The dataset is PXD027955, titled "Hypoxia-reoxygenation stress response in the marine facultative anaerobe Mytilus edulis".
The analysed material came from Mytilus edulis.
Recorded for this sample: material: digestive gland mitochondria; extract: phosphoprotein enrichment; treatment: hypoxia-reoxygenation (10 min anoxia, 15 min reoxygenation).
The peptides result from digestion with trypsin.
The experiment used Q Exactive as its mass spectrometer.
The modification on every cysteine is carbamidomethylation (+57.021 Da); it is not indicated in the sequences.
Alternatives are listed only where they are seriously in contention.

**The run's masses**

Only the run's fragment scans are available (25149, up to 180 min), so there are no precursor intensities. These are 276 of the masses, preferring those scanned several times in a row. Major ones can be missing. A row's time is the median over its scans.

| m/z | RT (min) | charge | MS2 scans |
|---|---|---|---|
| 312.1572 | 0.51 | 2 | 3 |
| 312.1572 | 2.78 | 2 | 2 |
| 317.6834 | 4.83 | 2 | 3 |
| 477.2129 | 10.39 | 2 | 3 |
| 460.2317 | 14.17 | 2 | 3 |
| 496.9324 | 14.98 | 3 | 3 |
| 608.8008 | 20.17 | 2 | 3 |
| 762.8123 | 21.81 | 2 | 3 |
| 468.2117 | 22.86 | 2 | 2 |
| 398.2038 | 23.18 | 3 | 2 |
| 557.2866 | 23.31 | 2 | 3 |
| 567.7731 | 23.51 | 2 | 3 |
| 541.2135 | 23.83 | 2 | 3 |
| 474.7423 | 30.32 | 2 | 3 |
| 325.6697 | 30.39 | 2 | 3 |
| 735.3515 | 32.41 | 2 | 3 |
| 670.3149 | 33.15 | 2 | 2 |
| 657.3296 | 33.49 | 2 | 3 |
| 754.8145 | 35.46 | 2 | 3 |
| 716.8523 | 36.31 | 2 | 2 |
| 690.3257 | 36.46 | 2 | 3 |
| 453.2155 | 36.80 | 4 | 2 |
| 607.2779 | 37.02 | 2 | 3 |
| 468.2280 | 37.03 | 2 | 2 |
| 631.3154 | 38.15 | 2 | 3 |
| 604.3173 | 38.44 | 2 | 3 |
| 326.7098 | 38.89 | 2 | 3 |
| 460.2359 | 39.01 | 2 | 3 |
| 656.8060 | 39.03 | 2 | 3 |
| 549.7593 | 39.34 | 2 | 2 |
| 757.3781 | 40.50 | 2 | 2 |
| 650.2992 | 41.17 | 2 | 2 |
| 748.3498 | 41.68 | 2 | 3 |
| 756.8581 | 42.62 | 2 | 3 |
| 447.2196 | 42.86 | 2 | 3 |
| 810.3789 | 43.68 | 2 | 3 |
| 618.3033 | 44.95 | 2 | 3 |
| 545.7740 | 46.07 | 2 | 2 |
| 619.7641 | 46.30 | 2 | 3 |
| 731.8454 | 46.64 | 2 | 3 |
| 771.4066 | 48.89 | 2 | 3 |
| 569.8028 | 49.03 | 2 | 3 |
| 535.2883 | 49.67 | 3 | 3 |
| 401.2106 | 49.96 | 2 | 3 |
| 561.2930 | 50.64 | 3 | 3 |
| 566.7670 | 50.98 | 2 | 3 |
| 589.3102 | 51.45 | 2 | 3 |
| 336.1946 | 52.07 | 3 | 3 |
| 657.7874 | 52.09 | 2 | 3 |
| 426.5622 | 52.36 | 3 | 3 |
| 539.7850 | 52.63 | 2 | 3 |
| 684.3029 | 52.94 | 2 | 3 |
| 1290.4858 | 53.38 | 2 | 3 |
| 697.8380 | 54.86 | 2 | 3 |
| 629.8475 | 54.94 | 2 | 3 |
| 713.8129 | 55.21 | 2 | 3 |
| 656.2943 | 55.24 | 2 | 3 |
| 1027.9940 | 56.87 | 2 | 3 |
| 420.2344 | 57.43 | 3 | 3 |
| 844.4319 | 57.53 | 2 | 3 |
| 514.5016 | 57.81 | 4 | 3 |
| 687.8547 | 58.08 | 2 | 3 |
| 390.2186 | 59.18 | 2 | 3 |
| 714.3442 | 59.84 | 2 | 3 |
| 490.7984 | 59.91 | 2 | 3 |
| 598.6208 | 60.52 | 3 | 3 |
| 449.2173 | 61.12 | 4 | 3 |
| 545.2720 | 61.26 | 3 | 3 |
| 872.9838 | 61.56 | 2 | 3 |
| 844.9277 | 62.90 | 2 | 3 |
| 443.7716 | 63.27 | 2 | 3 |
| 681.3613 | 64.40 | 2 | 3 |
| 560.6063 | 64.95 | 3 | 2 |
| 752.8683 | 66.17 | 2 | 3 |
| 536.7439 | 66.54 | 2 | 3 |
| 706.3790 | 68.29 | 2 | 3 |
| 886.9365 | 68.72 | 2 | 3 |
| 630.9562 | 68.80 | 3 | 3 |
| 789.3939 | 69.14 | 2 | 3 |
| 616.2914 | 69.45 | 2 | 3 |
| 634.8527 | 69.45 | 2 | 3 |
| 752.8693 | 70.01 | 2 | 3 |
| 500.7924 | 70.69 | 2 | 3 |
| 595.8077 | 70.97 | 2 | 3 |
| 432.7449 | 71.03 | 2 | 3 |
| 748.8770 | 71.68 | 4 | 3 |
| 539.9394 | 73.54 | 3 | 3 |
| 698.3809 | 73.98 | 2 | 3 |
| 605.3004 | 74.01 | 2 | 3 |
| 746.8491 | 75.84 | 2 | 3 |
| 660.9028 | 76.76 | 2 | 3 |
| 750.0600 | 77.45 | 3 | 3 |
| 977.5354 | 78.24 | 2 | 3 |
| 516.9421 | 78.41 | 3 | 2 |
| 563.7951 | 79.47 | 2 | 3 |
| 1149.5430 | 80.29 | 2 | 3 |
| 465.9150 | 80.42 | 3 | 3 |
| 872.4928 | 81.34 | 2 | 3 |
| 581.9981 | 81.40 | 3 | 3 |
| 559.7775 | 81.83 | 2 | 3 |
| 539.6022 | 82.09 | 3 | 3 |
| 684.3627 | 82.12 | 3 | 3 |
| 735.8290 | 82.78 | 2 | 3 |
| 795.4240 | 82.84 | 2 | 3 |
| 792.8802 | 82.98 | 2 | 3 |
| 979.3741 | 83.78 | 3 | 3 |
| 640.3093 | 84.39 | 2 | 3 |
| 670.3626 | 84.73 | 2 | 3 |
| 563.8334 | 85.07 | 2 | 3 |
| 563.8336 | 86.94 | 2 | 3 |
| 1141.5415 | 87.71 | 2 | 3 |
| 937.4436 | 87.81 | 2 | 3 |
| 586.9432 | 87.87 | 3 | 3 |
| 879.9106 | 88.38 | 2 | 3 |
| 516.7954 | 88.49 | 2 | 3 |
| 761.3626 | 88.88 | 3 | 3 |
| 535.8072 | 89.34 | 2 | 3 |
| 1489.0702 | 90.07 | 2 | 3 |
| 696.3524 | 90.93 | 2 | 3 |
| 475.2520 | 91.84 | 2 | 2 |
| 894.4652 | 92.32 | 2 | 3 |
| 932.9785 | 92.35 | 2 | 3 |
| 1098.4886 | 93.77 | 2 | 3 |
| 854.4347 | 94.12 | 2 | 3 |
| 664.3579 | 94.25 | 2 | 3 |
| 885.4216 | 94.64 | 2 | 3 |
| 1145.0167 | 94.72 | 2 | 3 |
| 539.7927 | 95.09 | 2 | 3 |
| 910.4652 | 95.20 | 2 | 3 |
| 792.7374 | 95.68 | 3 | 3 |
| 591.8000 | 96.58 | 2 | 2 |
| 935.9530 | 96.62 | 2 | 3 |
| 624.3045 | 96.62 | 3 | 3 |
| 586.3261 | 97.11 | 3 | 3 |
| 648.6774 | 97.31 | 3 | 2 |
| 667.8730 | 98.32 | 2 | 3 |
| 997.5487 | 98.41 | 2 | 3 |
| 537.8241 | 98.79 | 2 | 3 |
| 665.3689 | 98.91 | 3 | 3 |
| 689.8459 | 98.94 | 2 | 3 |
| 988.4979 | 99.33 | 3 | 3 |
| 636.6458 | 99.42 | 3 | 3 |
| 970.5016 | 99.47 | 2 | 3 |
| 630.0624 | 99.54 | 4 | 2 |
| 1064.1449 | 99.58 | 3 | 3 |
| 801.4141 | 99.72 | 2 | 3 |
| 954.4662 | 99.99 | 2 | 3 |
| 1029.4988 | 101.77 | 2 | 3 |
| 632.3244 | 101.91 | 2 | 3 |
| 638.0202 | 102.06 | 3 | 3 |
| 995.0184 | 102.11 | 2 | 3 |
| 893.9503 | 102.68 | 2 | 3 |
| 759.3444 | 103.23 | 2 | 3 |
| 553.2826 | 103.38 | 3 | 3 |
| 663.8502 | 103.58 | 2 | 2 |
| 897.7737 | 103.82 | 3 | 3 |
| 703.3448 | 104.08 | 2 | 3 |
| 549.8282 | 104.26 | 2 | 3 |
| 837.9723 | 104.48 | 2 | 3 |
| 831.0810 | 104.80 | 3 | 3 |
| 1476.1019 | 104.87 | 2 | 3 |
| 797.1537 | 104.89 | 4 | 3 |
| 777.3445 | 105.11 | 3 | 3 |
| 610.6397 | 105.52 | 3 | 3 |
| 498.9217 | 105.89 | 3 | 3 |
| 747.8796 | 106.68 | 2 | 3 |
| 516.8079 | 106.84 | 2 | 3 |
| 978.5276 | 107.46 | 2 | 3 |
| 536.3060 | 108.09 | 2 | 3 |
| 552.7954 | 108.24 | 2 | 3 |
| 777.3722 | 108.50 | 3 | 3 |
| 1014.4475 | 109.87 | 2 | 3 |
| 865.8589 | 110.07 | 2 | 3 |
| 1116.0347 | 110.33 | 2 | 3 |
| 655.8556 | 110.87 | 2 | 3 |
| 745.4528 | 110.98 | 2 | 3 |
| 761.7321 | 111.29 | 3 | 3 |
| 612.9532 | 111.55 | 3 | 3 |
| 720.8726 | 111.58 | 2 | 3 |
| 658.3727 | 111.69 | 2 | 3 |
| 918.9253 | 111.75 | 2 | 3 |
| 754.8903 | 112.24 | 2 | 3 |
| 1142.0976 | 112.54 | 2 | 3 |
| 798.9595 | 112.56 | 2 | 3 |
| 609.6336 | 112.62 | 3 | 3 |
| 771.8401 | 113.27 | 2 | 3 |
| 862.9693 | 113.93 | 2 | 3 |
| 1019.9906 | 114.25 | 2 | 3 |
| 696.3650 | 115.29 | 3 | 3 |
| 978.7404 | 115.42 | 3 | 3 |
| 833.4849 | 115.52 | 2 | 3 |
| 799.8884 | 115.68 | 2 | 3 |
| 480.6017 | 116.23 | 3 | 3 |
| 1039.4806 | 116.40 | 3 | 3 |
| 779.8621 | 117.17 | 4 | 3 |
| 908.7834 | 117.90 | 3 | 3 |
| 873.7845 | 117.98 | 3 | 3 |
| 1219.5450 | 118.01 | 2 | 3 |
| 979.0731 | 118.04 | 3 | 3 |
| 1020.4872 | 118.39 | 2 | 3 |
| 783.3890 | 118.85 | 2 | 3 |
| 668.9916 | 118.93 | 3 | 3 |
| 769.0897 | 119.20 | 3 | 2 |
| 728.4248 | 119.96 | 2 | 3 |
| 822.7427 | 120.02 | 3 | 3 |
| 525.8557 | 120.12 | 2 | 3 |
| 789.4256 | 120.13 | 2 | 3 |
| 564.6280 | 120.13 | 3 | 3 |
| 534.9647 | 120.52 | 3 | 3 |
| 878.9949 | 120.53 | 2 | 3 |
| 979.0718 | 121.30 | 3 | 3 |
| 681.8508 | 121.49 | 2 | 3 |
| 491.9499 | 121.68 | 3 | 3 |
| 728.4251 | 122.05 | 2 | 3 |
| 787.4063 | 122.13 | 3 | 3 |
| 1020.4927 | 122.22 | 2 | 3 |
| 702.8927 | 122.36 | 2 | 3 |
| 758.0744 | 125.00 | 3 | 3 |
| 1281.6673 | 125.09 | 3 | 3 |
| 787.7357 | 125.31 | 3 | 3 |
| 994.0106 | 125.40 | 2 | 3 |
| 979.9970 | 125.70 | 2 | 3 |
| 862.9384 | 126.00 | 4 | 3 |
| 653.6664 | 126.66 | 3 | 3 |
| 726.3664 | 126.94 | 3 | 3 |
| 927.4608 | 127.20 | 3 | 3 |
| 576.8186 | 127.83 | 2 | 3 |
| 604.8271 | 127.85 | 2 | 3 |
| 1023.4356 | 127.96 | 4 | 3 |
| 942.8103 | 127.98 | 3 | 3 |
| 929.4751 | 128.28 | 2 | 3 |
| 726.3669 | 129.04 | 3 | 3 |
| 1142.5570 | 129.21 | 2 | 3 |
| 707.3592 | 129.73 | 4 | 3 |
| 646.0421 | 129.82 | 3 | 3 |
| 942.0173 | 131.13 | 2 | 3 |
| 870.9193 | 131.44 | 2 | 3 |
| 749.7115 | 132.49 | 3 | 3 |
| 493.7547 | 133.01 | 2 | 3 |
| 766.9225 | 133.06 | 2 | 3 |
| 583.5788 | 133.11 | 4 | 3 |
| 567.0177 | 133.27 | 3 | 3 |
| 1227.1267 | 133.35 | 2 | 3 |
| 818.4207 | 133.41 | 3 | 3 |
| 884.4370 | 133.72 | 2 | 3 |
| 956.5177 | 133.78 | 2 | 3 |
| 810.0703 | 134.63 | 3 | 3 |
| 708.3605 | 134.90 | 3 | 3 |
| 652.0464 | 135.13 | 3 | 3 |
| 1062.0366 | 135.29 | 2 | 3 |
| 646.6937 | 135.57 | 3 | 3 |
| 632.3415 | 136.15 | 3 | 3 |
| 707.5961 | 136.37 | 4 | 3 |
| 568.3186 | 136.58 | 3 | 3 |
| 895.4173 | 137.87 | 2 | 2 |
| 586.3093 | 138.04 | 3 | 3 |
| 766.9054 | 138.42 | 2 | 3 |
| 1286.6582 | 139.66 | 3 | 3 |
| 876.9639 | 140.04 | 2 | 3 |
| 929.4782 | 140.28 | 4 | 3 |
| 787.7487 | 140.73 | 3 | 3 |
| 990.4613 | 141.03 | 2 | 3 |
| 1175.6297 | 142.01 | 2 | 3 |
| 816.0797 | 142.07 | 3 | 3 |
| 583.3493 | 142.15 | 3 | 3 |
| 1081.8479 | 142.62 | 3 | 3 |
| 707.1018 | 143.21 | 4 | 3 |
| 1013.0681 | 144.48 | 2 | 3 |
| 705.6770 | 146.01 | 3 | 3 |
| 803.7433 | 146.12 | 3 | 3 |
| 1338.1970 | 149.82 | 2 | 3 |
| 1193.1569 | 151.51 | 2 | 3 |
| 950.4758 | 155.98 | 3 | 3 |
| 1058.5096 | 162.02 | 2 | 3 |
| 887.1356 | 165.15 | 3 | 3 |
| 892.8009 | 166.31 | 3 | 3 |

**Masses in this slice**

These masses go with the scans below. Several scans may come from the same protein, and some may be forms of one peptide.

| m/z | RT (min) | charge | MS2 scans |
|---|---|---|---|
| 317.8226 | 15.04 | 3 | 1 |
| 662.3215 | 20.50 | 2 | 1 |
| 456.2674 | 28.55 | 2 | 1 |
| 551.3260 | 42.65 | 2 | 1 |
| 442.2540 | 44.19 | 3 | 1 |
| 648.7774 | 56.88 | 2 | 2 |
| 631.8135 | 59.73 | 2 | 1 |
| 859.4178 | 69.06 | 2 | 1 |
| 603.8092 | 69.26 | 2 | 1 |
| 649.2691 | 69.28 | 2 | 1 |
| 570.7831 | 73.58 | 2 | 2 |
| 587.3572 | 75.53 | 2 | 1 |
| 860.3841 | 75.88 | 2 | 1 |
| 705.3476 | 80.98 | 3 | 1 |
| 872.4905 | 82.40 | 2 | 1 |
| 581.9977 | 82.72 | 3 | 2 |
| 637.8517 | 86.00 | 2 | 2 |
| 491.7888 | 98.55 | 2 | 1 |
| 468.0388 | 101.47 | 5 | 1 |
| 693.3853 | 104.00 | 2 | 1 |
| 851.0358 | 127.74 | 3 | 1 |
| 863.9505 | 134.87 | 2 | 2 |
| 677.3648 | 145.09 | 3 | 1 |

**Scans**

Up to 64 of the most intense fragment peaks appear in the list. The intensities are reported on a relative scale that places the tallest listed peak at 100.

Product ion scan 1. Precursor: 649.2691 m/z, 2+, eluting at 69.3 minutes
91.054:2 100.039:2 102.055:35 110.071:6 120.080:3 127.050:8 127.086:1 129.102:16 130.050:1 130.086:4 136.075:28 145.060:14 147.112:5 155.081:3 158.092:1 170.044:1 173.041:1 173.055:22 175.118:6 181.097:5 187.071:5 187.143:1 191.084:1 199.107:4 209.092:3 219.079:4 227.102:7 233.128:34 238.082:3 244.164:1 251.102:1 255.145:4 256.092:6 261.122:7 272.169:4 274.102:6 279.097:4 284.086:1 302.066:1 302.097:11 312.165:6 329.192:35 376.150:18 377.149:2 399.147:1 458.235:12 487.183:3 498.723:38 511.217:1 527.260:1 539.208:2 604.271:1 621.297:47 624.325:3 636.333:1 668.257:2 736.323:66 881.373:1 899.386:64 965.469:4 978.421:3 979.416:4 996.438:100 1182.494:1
First choice: N(+0.98)GEPYDYEGPR
Est. probability: 0.99
Peak assignments: 102.06 (immonium E); 127.09 (internal GP-CO); 136.08 (immonium Y); 145.06 (a2); 155.08 (internal GP); 158.09 (y1-NH3); 173.06 (b2); 175.12 (y1); 187.07 (internal GE); 199.11 (internal EP-CO); 209.09 (internal EP-H2O); 227.10 (internal EP); 233.13 (internal PY-CO); 251.10 (internal YD-CO); 255.15 (y2-NH3); 261.12 (internal PY); 272.17 (y2); 274.10 (a3); 279.10 (internal YD); 284.09 (b3-H2O); 302.10 (b3); 312.17 (y3-NH3); 329.19 (y3); 376.15 (internal PYD); 399.15 (b4); 458.24 (y4); 498.72 (y8 2+); 539.21 (internal PYDY); 604.27 (y5-NH3); 621.30 (y5); 668.26 (internal PYDYE); 736.32 (y6); 881.37 (y7-H2O); 899.39 (y7); 978.42 (y8-H2O); 979.42 (y8-NH3); 996.44 (y8); 1182.49 (y10)

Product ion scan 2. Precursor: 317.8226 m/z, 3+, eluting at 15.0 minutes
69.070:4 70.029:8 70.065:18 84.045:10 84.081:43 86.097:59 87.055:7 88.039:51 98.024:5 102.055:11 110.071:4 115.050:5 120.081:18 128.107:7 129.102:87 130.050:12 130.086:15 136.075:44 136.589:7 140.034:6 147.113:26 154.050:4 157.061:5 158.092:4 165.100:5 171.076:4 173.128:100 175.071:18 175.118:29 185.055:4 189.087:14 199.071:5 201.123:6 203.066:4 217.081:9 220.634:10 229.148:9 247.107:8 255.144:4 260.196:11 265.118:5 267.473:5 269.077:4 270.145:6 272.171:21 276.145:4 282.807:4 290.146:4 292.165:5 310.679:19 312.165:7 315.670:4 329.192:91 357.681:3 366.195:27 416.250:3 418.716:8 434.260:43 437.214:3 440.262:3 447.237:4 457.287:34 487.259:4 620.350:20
First choice: DSEYKGPR
Est. probability: 0.99
Peak assignments: 70.07 (immonium P); 84.05 (immonium E-H2O); 84.08 (immonium K-NH3); 88.04 (a1); 102.06 (immonium E); 136.08 (immonium Y); 136.59 (y2 2+); 158.09 (y1-NH3); 165.10 (y3 2+); 175.07 (a2); 175.12 (y1); 185.06 (b2-H2O); 189.09 (internal SE-CO); 199.07 (internal SE-H2O); 203.07 (b2); 217.08 (internal SE); 220.63 (y4-NH3 2+); 229.15 (y4 2+); 255.14 (y2-NH3); 272.17 (y2); 292.17 (internal YK); 310.68 (y5 2+); 312.17 (y3-NH3); 329.19 (y3); 366.20 (y6-H2O 2+); 418.72 (y7 2+); 440.26 (y4-NH3); 457.29 (y4); 620.35 (y5)

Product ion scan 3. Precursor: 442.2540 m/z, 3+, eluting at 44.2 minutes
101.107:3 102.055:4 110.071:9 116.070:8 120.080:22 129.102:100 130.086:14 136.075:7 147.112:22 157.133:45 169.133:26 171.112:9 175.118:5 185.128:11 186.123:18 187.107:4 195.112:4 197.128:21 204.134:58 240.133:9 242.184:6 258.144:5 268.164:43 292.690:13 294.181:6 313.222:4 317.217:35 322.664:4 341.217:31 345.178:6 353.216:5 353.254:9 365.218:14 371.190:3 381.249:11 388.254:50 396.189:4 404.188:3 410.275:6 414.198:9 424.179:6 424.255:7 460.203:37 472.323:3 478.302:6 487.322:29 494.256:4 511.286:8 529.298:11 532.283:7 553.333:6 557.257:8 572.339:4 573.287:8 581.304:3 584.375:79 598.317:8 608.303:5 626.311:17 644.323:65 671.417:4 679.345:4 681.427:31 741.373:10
First choice: ALKESDPPVALGK
Est. probability: 0.99
Peak assignments: 101.11 (immonium K); 102.06 (immonium E); 129.10 (y1-H2O); 130.09 (y1-NH3); 147.11 (y1); 157.13 (a2); 169.13 (internal PV-CO); 171.11 (internal VA); 185.13 (b2); 186.12 (y2-H2O); 187.11 (y2-NH3); 195.11 (internal PP); 197.13 (internal PV); 204.13 (y2); 240.13 (internal KE-H2O); 242.18 (internal LK); 258.14 (internal KE); 268.16 (internal PVA); 292.69 (y6 2+); 294.18 (internal PPV); 313.22 (b3); 317.22 (y3); 322.66 (b6 2+); 341.22 (y7 2+); 345.18 (internal KES); 365.22 (internal PPVA); 371.19 (b7 2+); 381.25 (internal PVAL); 388.25 (y4); 424.26 (b4-H2O); 460.20 (internal KESD); 478.30 (internal PPVAL); 487.32 (y5); 511.29 (b5-H2O); 529.30 (b5); 581.30 (b12-NH3 2+); 584.38 (y6); 626.31 (b6-H2O); 644.32 (b6); 681.43 (y7); 741.37 (b7)

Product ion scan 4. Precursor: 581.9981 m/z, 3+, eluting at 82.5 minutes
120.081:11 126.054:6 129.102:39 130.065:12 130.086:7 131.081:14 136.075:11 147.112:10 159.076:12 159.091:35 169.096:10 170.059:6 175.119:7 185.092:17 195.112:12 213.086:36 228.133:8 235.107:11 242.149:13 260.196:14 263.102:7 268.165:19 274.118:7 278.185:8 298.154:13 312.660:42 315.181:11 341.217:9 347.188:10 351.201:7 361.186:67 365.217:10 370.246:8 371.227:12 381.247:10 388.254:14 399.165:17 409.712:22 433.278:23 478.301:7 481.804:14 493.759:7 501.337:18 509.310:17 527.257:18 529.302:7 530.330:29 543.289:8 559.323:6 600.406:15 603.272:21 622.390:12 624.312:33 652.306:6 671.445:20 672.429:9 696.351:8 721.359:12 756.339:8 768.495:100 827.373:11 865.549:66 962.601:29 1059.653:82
First choice: ASPDWKPPPPAVIQLK
Est. probability: 0.99
Peak assignments: 129.10 (y1-H2O); 130.09 (y1-NH3); 131.08 (a2); 147.11 (y1); 159.08 (b2); 159.09 (immonium W); 169.10 (internal PA); 185.09 (internal SP); 195.11 (internal PP); 213.09 (internal PD); 228.13 (a3); 242.15 (internal IQ); 260.20 (y2); 268.17 (internal PAV); 315.18 (internal WK); 341.22 (internal VIQ); 365.22 (internal PPAV); 370.25 (y3-H2O); 371.23 (y3-NH3); 381.25 (internal PAVI); 388.25 (y3); 399.17 (internal PDW); 433.28 (y8 2+); 478.30 (internal PPAVI); 481.80 (y9 2+); 501.34 (y4); 509.31 (internal PAVIQ); 527.26 (internal PDWK); 530.33 (y10 2+); 559.32 (internal PPPPAV); 600.41 (y5); 622.39 (internal PAVIQL); 624.31 (internal PDWKP); 671.45 (y6); 768.50 (y7); 865.55 (y8); 962.60 (y9); 1059.65 (y10)

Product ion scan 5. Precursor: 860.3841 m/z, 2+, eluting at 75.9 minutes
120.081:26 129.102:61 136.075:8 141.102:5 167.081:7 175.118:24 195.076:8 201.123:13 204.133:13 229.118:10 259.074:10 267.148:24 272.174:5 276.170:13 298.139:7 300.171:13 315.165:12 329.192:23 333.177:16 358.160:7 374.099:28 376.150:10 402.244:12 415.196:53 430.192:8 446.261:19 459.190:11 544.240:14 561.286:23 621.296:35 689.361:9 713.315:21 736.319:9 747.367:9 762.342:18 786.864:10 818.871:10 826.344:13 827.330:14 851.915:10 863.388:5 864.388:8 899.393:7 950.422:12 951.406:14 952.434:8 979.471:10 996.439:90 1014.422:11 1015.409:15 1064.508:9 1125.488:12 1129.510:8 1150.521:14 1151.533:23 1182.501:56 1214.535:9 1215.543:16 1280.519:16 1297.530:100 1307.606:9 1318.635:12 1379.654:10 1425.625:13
Compared with scan 1, this peptide measures about 422.23 Da heavier. Recurring here: scan 1's y1, y2, y3, y5, y6, y7, y8 and y10.
First choice: FFKN(+0.98)GEPYDYEGPR
Est. probability: 0.99
Peak assignments: 120.08 (immonium F); 136.08 (immonium Y); 175.12 (y1); 267.15 (a2); 272.17 (y2); 276.17 (internal FK); 329.19 (y3); 376.15 (internal PYD); 430.19 (internal KN(+0.98)GE); 621.30 (y5); 713.32 (y12 2+); 736.32 (y6); 899.39 (y7); 996.44 (y8); 1125.49 (y9); 1182.50 (y10); 1297.53 (y11); 1425.63 (y12)

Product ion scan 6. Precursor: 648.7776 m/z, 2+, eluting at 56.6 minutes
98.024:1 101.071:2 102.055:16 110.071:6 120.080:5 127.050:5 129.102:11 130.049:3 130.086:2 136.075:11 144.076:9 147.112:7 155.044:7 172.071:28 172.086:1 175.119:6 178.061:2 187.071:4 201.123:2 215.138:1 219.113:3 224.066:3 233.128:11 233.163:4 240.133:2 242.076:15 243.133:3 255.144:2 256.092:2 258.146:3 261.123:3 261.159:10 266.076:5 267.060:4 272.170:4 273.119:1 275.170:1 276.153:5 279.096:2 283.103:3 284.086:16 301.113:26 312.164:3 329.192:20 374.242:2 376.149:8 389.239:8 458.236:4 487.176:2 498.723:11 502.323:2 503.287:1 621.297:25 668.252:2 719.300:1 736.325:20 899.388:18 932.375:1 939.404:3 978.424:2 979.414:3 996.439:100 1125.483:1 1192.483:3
Compared with scan 1, the neutral mass is about 0.98 Da lighter. Recurring here: scan 1's y2, y3, y4, y5, y6, y7, y8 and y8 2+. Moved by the same mass: scan 1's b2 to 172.07, b3 to 301.11.
First choice: NGEPYDYEGPR
Est. probability: 0.99
Peak assignments: 102.06 (immonium E); 136.08 (immonium Y); 144.08 (a2); 155.04 (b2-NH3); 172.07 (b2); 175.12 (y1); 187.07 (internal GE); 233.13 (internal PY-CO); 255.14 (y2-NH3); 261.12 (internal PY); 272.17 (y2); 273.12 (a3); 279.10 (internal YD); 283.10 (b3-H2O); 284.09 (b3-NH3); 301.11 (b3); 312.16 (y3-NH3); 329.19 (y3); 376.15 (internal PYD); 458.24 (y4); 498.72 (y8 2+); 621.30 (y5); 668.25 (internal PYDYE); 719.30 (y6-NH3); 736.33 (y6); 899.39 (y7); 978.42 (y8-H2O); 979.41 (y8-NH3); 996.44 (y8); 1125.48 (y9)

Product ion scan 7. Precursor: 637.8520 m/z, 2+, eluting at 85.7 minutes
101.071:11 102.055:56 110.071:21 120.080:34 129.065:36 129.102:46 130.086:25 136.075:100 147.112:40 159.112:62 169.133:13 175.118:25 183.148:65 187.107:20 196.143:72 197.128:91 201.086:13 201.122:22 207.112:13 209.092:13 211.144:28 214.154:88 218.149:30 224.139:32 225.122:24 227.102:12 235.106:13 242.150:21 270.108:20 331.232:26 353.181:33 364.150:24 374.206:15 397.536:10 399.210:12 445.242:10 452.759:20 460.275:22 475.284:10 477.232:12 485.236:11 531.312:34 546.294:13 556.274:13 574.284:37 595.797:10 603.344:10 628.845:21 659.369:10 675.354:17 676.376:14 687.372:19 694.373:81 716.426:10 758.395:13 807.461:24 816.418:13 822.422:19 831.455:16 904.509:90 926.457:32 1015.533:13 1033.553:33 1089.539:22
First choice: QIEPIYAELAK
Est. probability: 0.99
Peak assignments: 101.07 (a1); 102.06 (immonium E); 129.10 (y1-H2O); 130.09 (y1-NH3); 136.08 (immonium Y); 147.11 (y1); 183.15 (internal PI-CO); 201.09 (internal AE); 201.12 (y2-NH3); 207.11 (internal YA-CO); 209.09 (internal EP-H2O); 211.14 (internal PI); 214.15 (a2); 218.15 (y2); 224.14 (b2-H2O); 225.12 (b2-NH3); 227.10 (internal EP); 235.11 (internal YA); 242.15 (b2); 331.23 (y3); 353.18 (b3-H2O); 364.15 (internal YAE); 374.21 (internal PIY); 445.24 (internal PIYA); 452.76 (y8 2+); 460.28 (y4); 477.23 (internal IYAE); 531.31 (y5); 574.28 (internal PIYAE); 628.85 (precursor-H2O 2+); 687.37 (internal PIYAEL); 694.37 (y6); 807.46 (y7); 904.51 (y8); 926.46 (b8-H2O); 1015.53 (y9-H2O); 1033.55 (y9)

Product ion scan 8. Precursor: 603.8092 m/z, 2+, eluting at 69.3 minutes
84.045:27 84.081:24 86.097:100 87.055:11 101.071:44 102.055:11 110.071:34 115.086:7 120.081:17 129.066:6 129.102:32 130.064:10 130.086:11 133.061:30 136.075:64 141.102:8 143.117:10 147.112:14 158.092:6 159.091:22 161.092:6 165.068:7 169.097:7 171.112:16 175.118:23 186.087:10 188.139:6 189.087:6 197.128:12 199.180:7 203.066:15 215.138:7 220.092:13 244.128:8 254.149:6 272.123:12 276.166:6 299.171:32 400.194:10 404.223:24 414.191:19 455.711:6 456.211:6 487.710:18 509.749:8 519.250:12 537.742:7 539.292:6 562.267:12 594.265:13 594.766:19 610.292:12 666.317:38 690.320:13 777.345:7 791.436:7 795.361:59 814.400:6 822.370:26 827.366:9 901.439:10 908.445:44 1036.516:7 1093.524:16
First choice: LGQIEFDQTR
Est. probability: 0.99
Peak assignments: 84.05 (immonium E-H2O); 86.10 (immonium L/I); 101.07 (immonium Q); 102.06 (immonium E); 120.08 (immonium F); 143.12 (a2); 158.09 (y1-NH3); 171.11 (b2); 175.12 (y1); 276.17 (y2); 299.17 (b3); 404.22 (y3); 509.75 (y8-H2O 2+); 519.25 (y4); 666.32 (y5); 777.35 (y6-H2O); 795.36 (y6); 908.45 (y7); 1093.52 (y9)

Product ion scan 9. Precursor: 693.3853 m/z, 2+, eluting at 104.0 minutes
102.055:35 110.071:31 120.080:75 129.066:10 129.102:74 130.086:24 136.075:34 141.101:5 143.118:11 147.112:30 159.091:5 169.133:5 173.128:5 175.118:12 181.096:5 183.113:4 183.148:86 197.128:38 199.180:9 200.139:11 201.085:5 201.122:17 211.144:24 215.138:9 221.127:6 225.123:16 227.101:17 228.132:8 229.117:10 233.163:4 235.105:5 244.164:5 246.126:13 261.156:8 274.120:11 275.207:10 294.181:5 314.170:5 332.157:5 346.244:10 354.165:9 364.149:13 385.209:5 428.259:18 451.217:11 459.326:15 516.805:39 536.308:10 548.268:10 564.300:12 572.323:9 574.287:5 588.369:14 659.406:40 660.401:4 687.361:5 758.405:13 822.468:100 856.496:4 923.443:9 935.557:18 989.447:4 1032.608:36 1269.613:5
First choice: (-17.03)-QIEPIYAELAKK
Est. probability: 0.99
Peak assignments: 102.06 (immonium E); 129.10 (y1-H2O); 130.09 (y1-NH3); 136.08 (immonium Y); 147.11 (y1); 183.15 (internal PI-CO); 197.13 (a2); 200.14 (internal AK); 201.09 (internal AE); 211.14 (internal PI); 225.12 (b2); 227.10 (internal EP); 235.11 (internal YA); 275.21 (y2); 314.17 (internal AEL); 346.24 (y3); 354.17 (b3); 364.15 (internal YAE); 385.21 (internal AELA); 451.22 (b4); 459.33 (y4); 516.81 (y9 2+); 536.31 (a5); 564.30 (b5); 572.32 (y10-H2O 2+); 574.29 (internal PIYAE); 588.37 (y5); 659.41 (y6); 822.47 (y7); 935.56 (y8); 1032.61 (y9)

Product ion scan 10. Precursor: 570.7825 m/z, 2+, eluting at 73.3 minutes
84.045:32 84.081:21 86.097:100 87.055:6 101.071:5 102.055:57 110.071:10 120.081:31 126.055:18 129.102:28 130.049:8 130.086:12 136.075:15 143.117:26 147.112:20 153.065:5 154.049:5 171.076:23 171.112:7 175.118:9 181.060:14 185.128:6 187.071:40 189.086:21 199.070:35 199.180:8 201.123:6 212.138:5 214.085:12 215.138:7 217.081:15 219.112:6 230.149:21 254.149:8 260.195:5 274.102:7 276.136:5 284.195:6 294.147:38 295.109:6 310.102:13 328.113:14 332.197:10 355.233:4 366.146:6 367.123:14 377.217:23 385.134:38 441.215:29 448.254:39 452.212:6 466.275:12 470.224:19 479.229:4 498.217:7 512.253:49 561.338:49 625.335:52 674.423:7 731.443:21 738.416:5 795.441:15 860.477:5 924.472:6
First choice: ESEGIIAFM(+15.99)K
Est. probability: 0.99
Peak assignments: 84.05 (immonium E-H2O); 84.08 (immonium K-NH3); 86.10 (immonium L/I); 102.06 (a1); 120.08 (immonium F); 129.10 (y1-H2O); 130.09 (y1-NH3); 143.12 (internal GI-CO); 147.11 (y1); 171.11 (internal GI); 185.13 (internal IA); 187.07 (internal EG); 189.09 (a2); 199.07 (b2-H2O); 217.08 (b2); 219.11 (internal AF); 230.15 (y2-CH4SO); 274.10 (internal SEG); 276.14 (y2-H2O); 284.20 (internal GII); 294.15 (y2); 295.11 (internal FM(+15.99)); 328.11 (b3-H2O); 332.20 (internal IAF); 355.23 (internal GIIA); 366.15 (internal AFM(+15.99)); 377.22 (y3-CH4SO); 385.13 (b4-H2O); 441.22 (y3); 448.25 (y4-CH4SO); 479.23 (internal IAFM(+15.99)); 498.22 (b5-H2O); 512.25 (y4); 561.34 (y5-CH4SO); 625.34 (y5); 674.42 (y6-CH4SO); 731.44 (y7-CH4SO); 738.42 (y6); 795.44 (y7)

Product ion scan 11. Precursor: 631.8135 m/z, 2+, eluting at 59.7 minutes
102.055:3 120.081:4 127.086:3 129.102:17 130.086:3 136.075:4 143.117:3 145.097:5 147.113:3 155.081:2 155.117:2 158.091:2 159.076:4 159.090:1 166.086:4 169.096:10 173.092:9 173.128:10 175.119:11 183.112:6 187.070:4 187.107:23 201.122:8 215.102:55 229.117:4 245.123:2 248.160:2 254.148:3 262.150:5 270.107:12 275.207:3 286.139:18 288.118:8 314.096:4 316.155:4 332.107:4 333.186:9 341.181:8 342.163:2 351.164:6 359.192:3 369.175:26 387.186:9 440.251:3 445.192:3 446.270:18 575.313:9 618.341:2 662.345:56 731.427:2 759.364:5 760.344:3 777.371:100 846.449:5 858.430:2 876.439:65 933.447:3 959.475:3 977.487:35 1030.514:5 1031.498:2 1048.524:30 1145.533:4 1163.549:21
First choice: VDATVDSELASR
Est. probability: 0.99
Peak assignments: 102.06 (immonium E); 145.10 (internal AT-CO); 155.08 (internal AT-H2O); 158.09 (y1-NH3); 159.08 (internal AS); 173.09 (internal AT); 173.13 (internal TV-CO); 175.12 (y1); 183.11 (internal TV-H2O); 187.07 (internal DA); 187.11 (a2); 201.12 (internal TV); 215.10 (b2); 245.12 (y2-NH3); 262.15 (y2); 270.11 (internal DAT-H2O); 286.14 (b3); 288.12 (internal DAT); 314.10 (internal DSE-H2O); 332.11 (internal DSE); 333.19 (y3); 359.19 (a4); 369.18 (b4-H2O); 387.19 (b4); 445.19 (internal DSEL); 446.27 (y4); 575.31 (y5); 662.35 (y6); 759.36 (y7-H2O); 760.34 (y7-NH3); 777.37 (y7); 858.43 (y8-H2O); 876.44 (y8); 959.48 (y9-H2O); 977.49 (y9); 1030.51 (y10-H2O); 1031.50 (y10-NH3); 1048.52 (y10); 1145.53 (y11-H2O); 1163.55 (y11)

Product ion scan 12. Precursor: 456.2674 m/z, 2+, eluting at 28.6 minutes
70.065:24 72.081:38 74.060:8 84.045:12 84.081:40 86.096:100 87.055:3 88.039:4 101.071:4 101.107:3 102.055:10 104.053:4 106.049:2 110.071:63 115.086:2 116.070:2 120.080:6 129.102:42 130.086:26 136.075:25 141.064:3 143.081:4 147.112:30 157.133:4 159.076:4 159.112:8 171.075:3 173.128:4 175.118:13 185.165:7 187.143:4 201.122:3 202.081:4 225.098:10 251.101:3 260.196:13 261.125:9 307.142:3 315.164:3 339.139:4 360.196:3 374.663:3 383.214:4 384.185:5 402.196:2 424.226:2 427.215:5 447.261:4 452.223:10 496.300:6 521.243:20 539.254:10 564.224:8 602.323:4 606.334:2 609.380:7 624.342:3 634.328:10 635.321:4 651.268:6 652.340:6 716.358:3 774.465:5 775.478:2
First choice: HSNISILK
Est. probability: 0.99
Peak assignments: 84.08 (immonium K-NH3); 86.10 (immonium L/I); 87.06 (immonium N); 101.11 (immonium K); 110.07 (immonium H); 129.10 (y1-H2O); 130.09 (y1-NH3); 147.11 (y1); 173.13 (internal IS-CO); 201.12 (internal IS); 202.08 (internal SN); 225.10 (b2); 260.20 (y2); 261.13 (b5-H2O 2+); 315.16 (internal SNI); 339.14 (b3); 383.21 (b7 2+); 402.20 (internal SNIS); 424.23 (a4); 447.26 (precursor-H2O 2+); 452.22 (b4); 521.24 (b5-H2O); 539.25 (b5); 624.34 (a6); 634.33 (b6-H2O); 652.34 (b6); 774.47 (y7)

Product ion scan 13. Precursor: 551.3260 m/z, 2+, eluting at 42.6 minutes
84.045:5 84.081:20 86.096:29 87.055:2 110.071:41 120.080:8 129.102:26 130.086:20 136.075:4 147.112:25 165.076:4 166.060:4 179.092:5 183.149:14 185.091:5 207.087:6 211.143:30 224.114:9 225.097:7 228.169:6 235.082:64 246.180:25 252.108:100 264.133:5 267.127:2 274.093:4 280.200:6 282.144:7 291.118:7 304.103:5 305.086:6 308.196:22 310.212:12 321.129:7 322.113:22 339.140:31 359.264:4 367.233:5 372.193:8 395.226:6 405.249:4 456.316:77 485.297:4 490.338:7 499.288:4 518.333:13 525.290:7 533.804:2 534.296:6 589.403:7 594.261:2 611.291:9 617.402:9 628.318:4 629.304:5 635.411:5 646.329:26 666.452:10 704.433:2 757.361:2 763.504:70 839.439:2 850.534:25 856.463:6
First choice: NHSPPIPLVK
Est. probability: 0.99
Peak assignments: 84.08 (immonium K-NH3); 86.10 (immonium L/I); 87.06 (a1); 110.07 (immonium H); 129.10 (y1-H2O); 130.09 (y1-NH3); 147.11 (y1); 183.15 (internal PI-CO); 185.09 (internal SP); 207.09 (internal HS-H2O); 211.14 (internal PI); 224.11 (a2); 225.10 (internal HS); 228.17 (y2-H2O); 235.08 (b2-NH3); 246.18 (y2); 252.11 (b2); 264.13 (internal SPP-H2O); 267.13 (b5 2+); 282.14 (internal SPP); 308.20 (internal PPI); 310.21 (internal PLV); 321.13 (b3-H2O); 322.11 (b3-NH3); 339.14 (b3); 359.26 (y3); 372.19 (b7 2+); 395.23 (internal SPPI); 405.25 (internal PPIP); 456.32 (y4); 485.30 (y9-H2O 2+); 518.33 (internal PPIPL); 617.40 (internal PPIPLV); 628.32 (b6-H2O); 629.30 (b6-NH3); 646.33 (b6); 666.45 (y6); 763.50 (y7); 839.44 (b8-NH3); 850.53 (y8); 856.46 (b8)

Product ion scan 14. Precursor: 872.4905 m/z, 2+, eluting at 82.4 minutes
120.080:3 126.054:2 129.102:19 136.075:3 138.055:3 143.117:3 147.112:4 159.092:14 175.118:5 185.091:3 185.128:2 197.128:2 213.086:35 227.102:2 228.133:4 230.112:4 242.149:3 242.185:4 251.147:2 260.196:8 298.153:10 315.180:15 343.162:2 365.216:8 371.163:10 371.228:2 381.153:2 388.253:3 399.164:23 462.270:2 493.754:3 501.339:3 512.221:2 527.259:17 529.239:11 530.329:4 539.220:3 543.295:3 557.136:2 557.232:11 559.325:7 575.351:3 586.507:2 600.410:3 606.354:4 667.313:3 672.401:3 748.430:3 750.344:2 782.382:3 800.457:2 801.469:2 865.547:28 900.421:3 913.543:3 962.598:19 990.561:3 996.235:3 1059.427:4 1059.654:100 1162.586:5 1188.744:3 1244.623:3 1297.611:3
Same neutral mass as scan 4, at another charge and at about the same time. The peaks in common include that scan's y2, y3, y4, y5, y8, y9, y10 and y10 2+.
First choice: ASPDWKPPPPAVIQLK
Est. probability: 0.99
Peak assignments: 129.10 (y1-H2O); 147.11 (y1); 159.09 (immonium W); 185.09 (internal SP); 213.09 (internal PD); 228.13 (a3); 242.15 (internal IQ); 242.19 (y2-H2O); 260.20 (y2); 315.18 (internal WK); 365.22 (internal PPAV); 371.23 (y3-NH3); 388.25 (y3); 399.16 (internal PDW); 462.27 (internal PPPAV); 501.34 (y4); 527.26 (internal PDWK); 529.24 (a5); 530.33 (y10 2+); 539.22 (b5-H2O); 557.23 (b5); 559.33 (internal PPPPAV); 575.35 (internal PPPAVI); 600.41 (y5); 606.35 (internal PPAVIQ); 667.31 (b6-H2O); 782.38 (b7); 865.55 (y8); 962.60 (y9); 1059.65 (y10)

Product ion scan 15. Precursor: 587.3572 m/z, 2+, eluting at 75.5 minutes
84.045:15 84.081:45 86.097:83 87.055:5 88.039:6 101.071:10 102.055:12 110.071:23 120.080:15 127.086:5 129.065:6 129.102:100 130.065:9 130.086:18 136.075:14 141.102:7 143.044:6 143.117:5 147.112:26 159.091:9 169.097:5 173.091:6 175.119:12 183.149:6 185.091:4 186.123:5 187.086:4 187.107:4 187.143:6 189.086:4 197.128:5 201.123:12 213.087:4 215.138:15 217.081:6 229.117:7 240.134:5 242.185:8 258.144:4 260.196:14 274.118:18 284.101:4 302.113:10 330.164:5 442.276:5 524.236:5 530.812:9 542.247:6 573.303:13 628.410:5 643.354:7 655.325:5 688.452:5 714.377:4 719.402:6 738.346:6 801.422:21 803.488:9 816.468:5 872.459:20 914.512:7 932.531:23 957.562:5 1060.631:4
First choice: LKEDLTTILK
Est. probability: 0.99
Peak assignments: 84.05 (immonium E-H2O); 84.08 (immonium K-NH3); 86.10 (immonium L/I); 88.04 (immonium D); 102.06 (immonium E); 129.10 (y1-H2O); 130.09 (y1-NH3); 147.11 (y1); 242.19 (b2); 260.20 (y2); 330.16 (internal DLT); 530.81 (y9 2+); 688.45 (y6); 801.42 (b7); 803.49 (y7); 914.51 (b8); 932.53 (y8); 1060.63 (y9)

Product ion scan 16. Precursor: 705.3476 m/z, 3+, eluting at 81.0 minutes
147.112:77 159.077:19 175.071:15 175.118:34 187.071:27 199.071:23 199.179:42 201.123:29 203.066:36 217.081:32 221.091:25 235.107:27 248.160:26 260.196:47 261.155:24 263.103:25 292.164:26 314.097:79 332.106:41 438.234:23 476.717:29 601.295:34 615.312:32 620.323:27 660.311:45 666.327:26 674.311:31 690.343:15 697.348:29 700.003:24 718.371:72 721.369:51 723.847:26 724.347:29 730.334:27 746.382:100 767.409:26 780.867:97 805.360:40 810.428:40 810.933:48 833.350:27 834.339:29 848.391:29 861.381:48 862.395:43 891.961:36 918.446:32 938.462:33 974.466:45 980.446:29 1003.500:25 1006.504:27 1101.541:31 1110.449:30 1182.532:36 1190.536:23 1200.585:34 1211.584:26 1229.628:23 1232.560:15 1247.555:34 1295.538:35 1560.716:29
Compared with scan 2, the neutral mass is about 1162.58 Da heavier. The peaks in common include scan 2's b2. Moved by the same mass, divided by the ion's charge: that scan's y3 2+ to 746.38 (y13 2+ here), y4 2+ to 810.43 (y14 2+ here), y5 2+ to 891.96 (y15 2+ here).
First choice: DSEYKGPRDEGIVNYMIK
Est. probability: 0.99
Peak assignments: 147.11 (y1); 175.07 (a2); 203.07 (b2); 260.20 (y2); 314.10 (b3-H2O); 332.11 (b3); 674.31 (b12 2+); 723.85 (b13 2+); 724.35 (b13 2+ M+1); 746.38 (y13 2+); 767.41 (y6); 780.87 (b14 2+); 810.43 (y14 2+); 810.93 (y14 2+ M+1); 862.40 (b15 2+); 891.96 (y15 2+); 1560.72 (b14)

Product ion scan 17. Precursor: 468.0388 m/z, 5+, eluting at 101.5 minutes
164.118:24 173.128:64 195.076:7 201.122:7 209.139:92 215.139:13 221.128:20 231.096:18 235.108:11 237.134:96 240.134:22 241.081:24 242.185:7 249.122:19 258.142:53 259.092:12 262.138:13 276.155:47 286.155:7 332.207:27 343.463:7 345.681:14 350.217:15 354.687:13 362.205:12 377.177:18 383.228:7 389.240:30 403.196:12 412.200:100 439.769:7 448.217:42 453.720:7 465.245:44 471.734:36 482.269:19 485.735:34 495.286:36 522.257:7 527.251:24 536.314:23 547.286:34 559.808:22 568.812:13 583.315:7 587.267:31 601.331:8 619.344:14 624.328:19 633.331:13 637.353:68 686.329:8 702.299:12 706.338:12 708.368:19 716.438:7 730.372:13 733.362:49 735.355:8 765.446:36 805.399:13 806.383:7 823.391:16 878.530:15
First choice: HVLDKDDFTEEELKTFIEK
Est. probability: 0.99
Peak assignments: 209.14 (a2); 221.13 (internal FT-CO); 231.10 (internal TE); 237.13 (b2); 241.08 (internal EE-H2O); 242.19 (internal LK); 249.12 (internal FT); 258.14 (y2-H2O); 259.09 (internal EE); 276.16 (y2); 332.21 (b3-H2O); 345.68 (b6-H2O 2+); 350.22 (b3); 354.69 (b6 2+); 362.21 (internal TFI); 383.23 (y6 2+); 389.24 (y3); 403.20 (b7-H2O 2+); 412.20 (b7 2+); 439.77 (y7 2+); 465.25 (b4); 485.74 (b8 2+); 495.29 (y8-H2O 2+); 527.25 (b9-H2O 2+); 559.81 (y9-H2O 2+); 568.81 (y9 2+); 619.34 (y5-H2O); 624.33 (y10-H2O 2+); 633.33 (y10 2+); 637.35 (y5); 708.37 (b6); 765.45 (y6); 823.39 (b7); 878.53 (y7)

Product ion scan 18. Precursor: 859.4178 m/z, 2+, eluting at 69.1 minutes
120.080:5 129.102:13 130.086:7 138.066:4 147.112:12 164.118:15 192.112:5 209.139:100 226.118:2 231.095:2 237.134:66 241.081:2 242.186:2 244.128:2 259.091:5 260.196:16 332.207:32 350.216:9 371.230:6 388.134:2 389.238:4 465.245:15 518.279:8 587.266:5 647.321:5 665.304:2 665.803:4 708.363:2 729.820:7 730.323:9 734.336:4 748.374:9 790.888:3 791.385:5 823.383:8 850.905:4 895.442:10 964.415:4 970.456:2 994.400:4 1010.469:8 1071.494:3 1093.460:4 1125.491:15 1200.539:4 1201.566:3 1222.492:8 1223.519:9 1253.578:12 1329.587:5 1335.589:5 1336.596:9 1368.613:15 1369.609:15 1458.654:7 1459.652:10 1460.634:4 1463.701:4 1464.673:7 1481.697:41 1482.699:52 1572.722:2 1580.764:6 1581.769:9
Compared with scan 17, the neutral mass is about 618.34 Da lighter. Recurring here: scan 17's b2, b3, b4, b6 and b7. Moved by the same mass: that scan's y6 to 147.11 (y1 here), y7 to 260.20 (y2 here).
First choice: HVLDKDDFTEEELK
Est. probability: 0.99
Peak assignments: 120.08 (immonium F); 129.10 (y1-H2O); 130.09 (y1-NH3); 147.11 (y1); 209.14 (a2); 231.10 (internal TE); 237.13 (b2); 241.08 (internal EE-H2O); 242.19 (y2-H2O); 244.13 (internal DK); 259.09 (internal EE); 260.20 (y2); 332.21 (b3-H2O); 350.22 (b3); 371.23 (y3-H2O); 388.13 (internal EEE); 389.24 (y3); 465.25 (b4); 518.28 (y4); 647.32 (y5); 665.30 (b11 2+); 708.36 (b6); 729.82 (b12 2+); 730.32 (b12 2+ M+1); 748.37 (y6); 790.89 (y13 2+); 791.39 (y13 2+ M+1); 823.38 (b7); 850.91 (precursor-NH3 2+); 895.44 (y7); 970.46 (b8); 1010.47 (y8); 1071.49 (b9); 1125.49 (y9); 1200.54 (b10); 1253.58 (y10); 1329.59 (b11); 1368.61 (y11); 1369.61 (y11 M+1); 1458.65 (b12); 1459.65 (b12 M+1); 1463.70 (y12-H2O); 1464.67 (y12-NH3); 1481.70 (y12); 1482.70 (y12 M+1); 1580.76 (y13); 1581.77 (y13 M+1)

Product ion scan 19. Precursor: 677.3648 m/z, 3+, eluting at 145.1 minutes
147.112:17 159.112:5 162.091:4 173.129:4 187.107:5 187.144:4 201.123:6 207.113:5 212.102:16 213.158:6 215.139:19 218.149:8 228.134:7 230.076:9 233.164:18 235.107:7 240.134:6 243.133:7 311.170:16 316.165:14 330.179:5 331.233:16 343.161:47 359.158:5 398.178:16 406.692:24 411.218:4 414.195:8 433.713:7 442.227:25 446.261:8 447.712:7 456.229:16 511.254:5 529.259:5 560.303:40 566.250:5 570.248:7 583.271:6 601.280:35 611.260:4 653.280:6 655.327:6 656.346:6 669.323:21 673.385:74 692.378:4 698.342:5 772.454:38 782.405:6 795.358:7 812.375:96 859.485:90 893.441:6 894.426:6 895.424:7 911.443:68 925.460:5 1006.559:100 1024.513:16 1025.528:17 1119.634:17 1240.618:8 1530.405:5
First choice: LEKDDPNVLFSVINDLAK
Est. probability: 0.99
Peak assignments: 147.11 (y1); 159.11 (internal SV-CO); 187.11 (internal SV); 201.12 (y2-NH3); 207.11 (internal FS-CO); 212.10 (internal PN); 213.16 (internal VL); 215.14 (a2); 218.15 (y2); 228.13 (internal IN); 230.08 (internal ND); 235.11 (internal FS); 243.13 (b2); 311.17 (internal PNV); 331.23 (y3); 343.16 (internal IND); 398.18 (b7-NH3 2+); 406.69 (b7 2+); 414.20 (internal NDLA); 442.23 (internal VIND); 446.26 (y4); 447.71 (b8-NH3 2+); 456.23 (b8 2+); 560.30 (y5); 583.27 (b5-H2O); 601.28 (b5); 673.39 (y6); 772.45 (y7); 812.38 (b7); 859.49 (y8); 893.44 (b8-H2O); 911.44 (b8); 1006.56 (y9); 1119.63 (y10); 1240.62 (b11-H2O)

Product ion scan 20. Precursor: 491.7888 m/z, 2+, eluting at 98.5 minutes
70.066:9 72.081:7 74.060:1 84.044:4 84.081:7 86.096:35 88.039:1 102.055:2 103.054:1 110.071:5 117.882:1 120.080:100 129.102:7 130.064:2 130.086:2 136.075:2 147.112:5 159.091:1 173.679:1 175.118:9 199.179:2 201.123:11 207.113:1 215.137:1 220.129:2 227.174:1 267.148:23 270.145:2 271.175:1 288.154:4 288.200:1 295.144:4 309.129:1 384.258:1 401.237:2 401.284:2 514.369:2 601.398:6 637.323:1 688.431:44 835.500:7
First choice: FFSSLLIR
Est. probability: 0.99
Peak assignments: 86.10 (immonium L/I); 120.08 (immonium F); 175.12 (y1); 199.18 (internal LL-CO); 201.12 (internal SL); 227.17 (internal LL); 267.15 (a2); 270.15 (internal SSL-H2O); 271.18 (y2-NH3); 288.15 (internal SSL); 288.20 (y2); 295.14 (b2); 384.26 (y3-NH3); 401.24 (internal SSLL); 401.28 (y3); 514.37 (y4); 601.40 (y5); 688.43 (y6); 835.50 (y7)

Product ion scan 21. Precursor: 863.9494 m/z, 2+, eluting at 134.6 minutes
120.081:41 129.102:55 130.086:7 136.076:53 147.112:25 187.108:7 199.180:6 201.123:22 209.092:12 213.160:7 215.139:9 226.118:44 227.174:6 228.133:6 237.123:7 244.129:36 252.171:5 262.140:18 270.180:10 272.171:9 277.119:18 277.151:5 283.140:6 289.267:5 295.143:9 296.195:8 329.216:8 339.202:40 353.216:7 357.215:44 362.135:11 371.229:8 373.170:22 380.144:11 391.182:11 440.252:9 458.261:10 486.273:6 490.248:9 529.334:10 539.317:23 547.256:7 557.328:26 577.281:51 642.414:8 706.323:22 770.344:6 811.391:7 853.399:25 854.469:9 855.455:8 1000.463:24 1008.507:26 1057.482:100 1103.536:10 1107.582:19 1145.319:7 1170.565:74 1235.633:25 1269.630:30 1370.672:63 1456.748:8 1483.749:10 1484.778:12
First choice: DKLTVIGFFESVEDK
Est. probability: 0.99
Peak assignments: 120.08 (immonium F); 129.10 (y1-H2O); 130.09 (y1-NH3); 147.11 (y1); 187.11 (internal SV); 201.12 (internal TV); 213.16 (internal VI); 215.14 (internal LT); 226.12 (b2-H2O); 244.13 (b2); 262.14 (y2); 270.18 (internal VIG); 277.12 (internal FE); 295.14 (internal FF); 329.22 (a3); 339.20 (b3-H2O); 357.22 (b3); 371.23 (internal TVIG); 373.17 (y3-H2O); 391.18 (y3); 440.25 (b4-H2O); 458.26 (b4); 490.25 (y4); 529.33 (a5); 539.32 (b5-H2O); 557.33 (b5); 577.28 (y5); 706.32 (y6); 853.40 (y7); 1000.46 (y8); 1057.48 (y9); 1170.57 (y10); 1269.63 (y11); 1370.67 (y12); 1483.75 (y13)

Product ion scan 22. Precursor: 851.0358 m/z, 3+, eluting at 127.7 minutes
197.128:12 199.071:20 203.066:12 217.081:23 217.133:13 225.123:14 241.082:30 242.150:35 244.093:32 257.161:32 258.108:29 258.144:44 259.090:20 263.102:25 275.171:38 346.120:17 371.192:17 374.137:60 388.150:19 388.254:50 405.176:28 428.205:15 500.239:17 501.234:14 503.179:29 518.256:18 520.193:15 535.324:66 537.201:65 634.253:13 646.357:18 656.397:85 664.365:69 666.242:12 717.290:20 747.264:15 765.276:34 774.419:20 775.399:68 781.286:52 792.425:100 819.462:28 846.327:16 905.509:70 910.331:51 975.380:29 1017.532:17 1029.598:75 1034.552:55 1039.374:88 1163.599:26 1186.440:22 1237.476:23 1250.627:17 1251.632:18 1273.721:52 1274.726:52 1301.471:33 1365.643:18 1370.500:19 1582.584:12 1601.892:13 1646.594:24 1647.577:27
First choice: YPM(+15.99)EPM(+15.99)EEFDSEEIQEFLQK
Est. probability: 0.95
Peak assignments: 199.07 (internal SE-H2O); 203.07 (internal DS); 217.08 (internal SE); 241.08 (internal EE-H2O); 242.15 (internal IQ); 257.16 (y2-H2O); 258.11 (internal QE); 258.14 (y2-NH3); 259.09 (internal EE); 263.10 (internal FD); 275.17 (y2); 371.19 (internal EIQ); 374.14 (internal PM(+15.99)E); 388.25 (y3); 405.18 (internal QEF); 503.18 (internal EPM(+15.99)E); 535.32 (y4); 537.20 (b4); 634.25 (b5); 646.36 (y5-H2O); 664.37 (y5); 717.29 (b6-CH4SO); 747.26 (internal PM(+15.99)EPM(+15.99)E); 765.28 (internal PM(+15.99)EEFD); 774.42 (y6-H2O); 775.40 (y6-NH3); 781.29 (b6); 792.43 (y6); 905.51 (y7); 910.33 (b7); 975.38 (b8-CH4SO); 1017.53 (y8-NH3); 1034.55 (y8); 1039.37 (b8); 1163.60 (y9); 1186.44 (b9); 1237.48 (b10-CH4SO); 1250.63 (y10); 1251.63 (y10 M+1); 1301.47 (b10); 1365.64 (y11); 1370.50 (b11-H2O); 1582.58 (b13-CH4SO); 1646.59 (b13)

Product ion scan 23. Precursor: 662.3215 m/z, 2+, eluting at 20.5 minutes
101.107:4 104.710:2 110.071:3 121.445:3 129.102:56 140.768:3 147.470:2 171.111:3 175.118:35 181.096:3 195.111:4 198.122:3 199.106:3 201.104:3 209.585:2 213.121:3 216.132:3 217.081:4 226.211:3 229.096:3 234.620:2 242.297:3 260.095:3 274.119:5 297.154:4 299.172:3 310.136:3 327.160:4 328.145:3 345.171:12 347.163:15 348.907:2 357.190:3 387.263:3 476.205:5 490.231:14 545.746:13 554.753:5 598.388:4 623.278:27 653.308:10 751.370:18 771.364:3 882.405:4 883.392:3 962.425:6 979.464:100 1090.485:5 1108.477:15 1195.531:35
First choice: KSEPMKFEGDR
Est. probability: 0.99
Peak assignments: 101.11 (a1); 175.12 (y1); 198.12 (b2-H2O); 199.11 (b2-NH3); 201.10 (internal PM-CO); 216.13 (b2); 217.08 (internal SE); 229.10 (internal PM); 327.16 (b3-H2O); 328.15 (b3-NH3); 345.17 (b3); 347.16 (y3); 357.19 (internal PMK); 476.21 (y4); 490.23 (y8 2+); 545.75 (y9-H2O 2+); 554.75 (y9 2+); 623.28 (y5); 653.31 (precursor-H2O 2+); 751.37 (y6); 882.41 (y7); 962.43 (y8-NH3); 979.46 (y8); 1090.49 (y9-H2O); 1195.53 (y10)

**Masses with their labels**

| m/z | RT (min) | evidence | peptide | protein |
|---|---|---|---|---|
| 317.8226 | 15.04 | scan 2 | DSEYKGPR | Protein disulfide-isomerase (A0A8S3RB33) |
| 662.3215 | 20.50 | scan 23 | KSEPMKFEGDR | Protein disulfide-isomerase (A0A8S3RB33) |
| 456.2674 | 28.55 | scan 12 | HSNISILK | ELMOD (A0A8S3UUX6) |
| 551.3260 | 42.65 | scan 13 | NHSPPIPLVK | Protein disulfide-isomerase (A0A8S3RB33) |
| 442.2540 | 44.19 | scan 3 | ALKESDPPVALGK | Protein disulfide-isomerase (A0A8S3RB33) |
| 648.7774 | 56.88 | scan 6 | NGEPYDYEGPR | Protein disulfide-isomerase (A0A8S3RB33) |
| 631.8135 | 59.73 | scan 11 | VDATVDSELASR | Protein disulfide-isomerase (A0A8S3RB33) |
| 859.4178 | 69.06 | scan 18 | HVLDKDDFTEEELK | Protein disulfide-isomerase (A0A8S3RB33) |
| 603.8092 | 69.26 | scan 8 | LGQIEFDQTR | Uncharacterized protein (A0A8S3QB74) |
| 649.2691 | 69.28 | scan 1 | N(+0.98)GEPYDYEGPR | Protein disulfide-isomerase (A0A8S3RB33) |
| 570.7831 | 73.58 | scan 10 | ESEGIIAFM(+15.99)K | Protein disulfide-isomerase (A0A8S3RB33) |
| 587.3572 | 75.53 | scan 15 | LKEDLTTILK | ELMOD (A0A8S3UUX6) |
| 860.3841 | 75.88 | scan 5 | FFKN(+0.98)GEPYDYEGPR | Protein disulfide-isomerase (A0A8S3RB33) |
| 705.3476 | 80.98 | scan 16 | DSEYKGPRDEGIVNYMIK | Protein disulfide-isomerase (A0A8S3RB33) |
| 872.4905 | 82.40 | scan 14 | ASPDWKPPPPAVIQLK | Protein disulfide-isomerase (A0A8S3RB33) |
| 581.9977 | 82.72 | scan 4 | ASPDWKPPPPAVIQLK | Protein disulfide-isomerase (A0A8S3RB33) |
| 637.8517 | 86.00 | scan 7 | QIEPIYAELAK | Protein disulfide-isomerase (A0A8S3RB33) |
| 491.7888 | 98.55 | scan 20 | FFSSLLIR | Uncharacterized protein (A0A8S3QB74) |
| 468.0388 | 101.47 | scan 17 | HVLDKDDFTEEELKTFIEK | Protein disulfide-isomerase (A0A8S3RB33) |
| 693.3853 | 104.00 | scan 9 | (-17.03)-QIEPIYAELAKK | Protein disulfide-isomerase (A0A8S3RB33) |
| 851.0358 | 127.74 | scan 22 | YPM(+15.99)EPM(+15.99)EEFDSEEIQEFLQK | Protein disulfide-isomerase (A0A8S3RB33) |
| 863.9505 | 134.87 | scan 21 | DKLTVIGFFESVEDK | Protein disulfide-isomerase (A0A8S3RB33) |
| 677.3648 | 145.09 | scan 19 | LEKDDPNVLFSVINDLAK | Uncharacterized protein (A0A8S3QB74) |

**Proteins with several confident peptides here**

- Scans 1, 2, 3, 4, 5, 6, 7, 9, 10, 11, 13, 14, 16, 17, 18, 21, 22 and 23: 16 peptides of Protein disulfide-isomerase (MEDL_18638, A0A8S3RB33). These scans cover residues 83-95, 118-141, 144-159, 201-222, 239-256, 278-292, 346-364, 459-478, 534-545 and 584-594 of its 617 residues.
- Scans 8, 19 and 20: 3 peptides of Uncharacterized protein (MEDL_8298, A0A8S3QB74). These scans cover residues 505-522, 585-594 and 702-709 of its 1102 residues.
- Scans 12 and 15: 2 peptides of ELMOD (MEDL_60863, A0A8S3UUX6). These scans cover residues 38-45 and 267-276 of its 285 residues.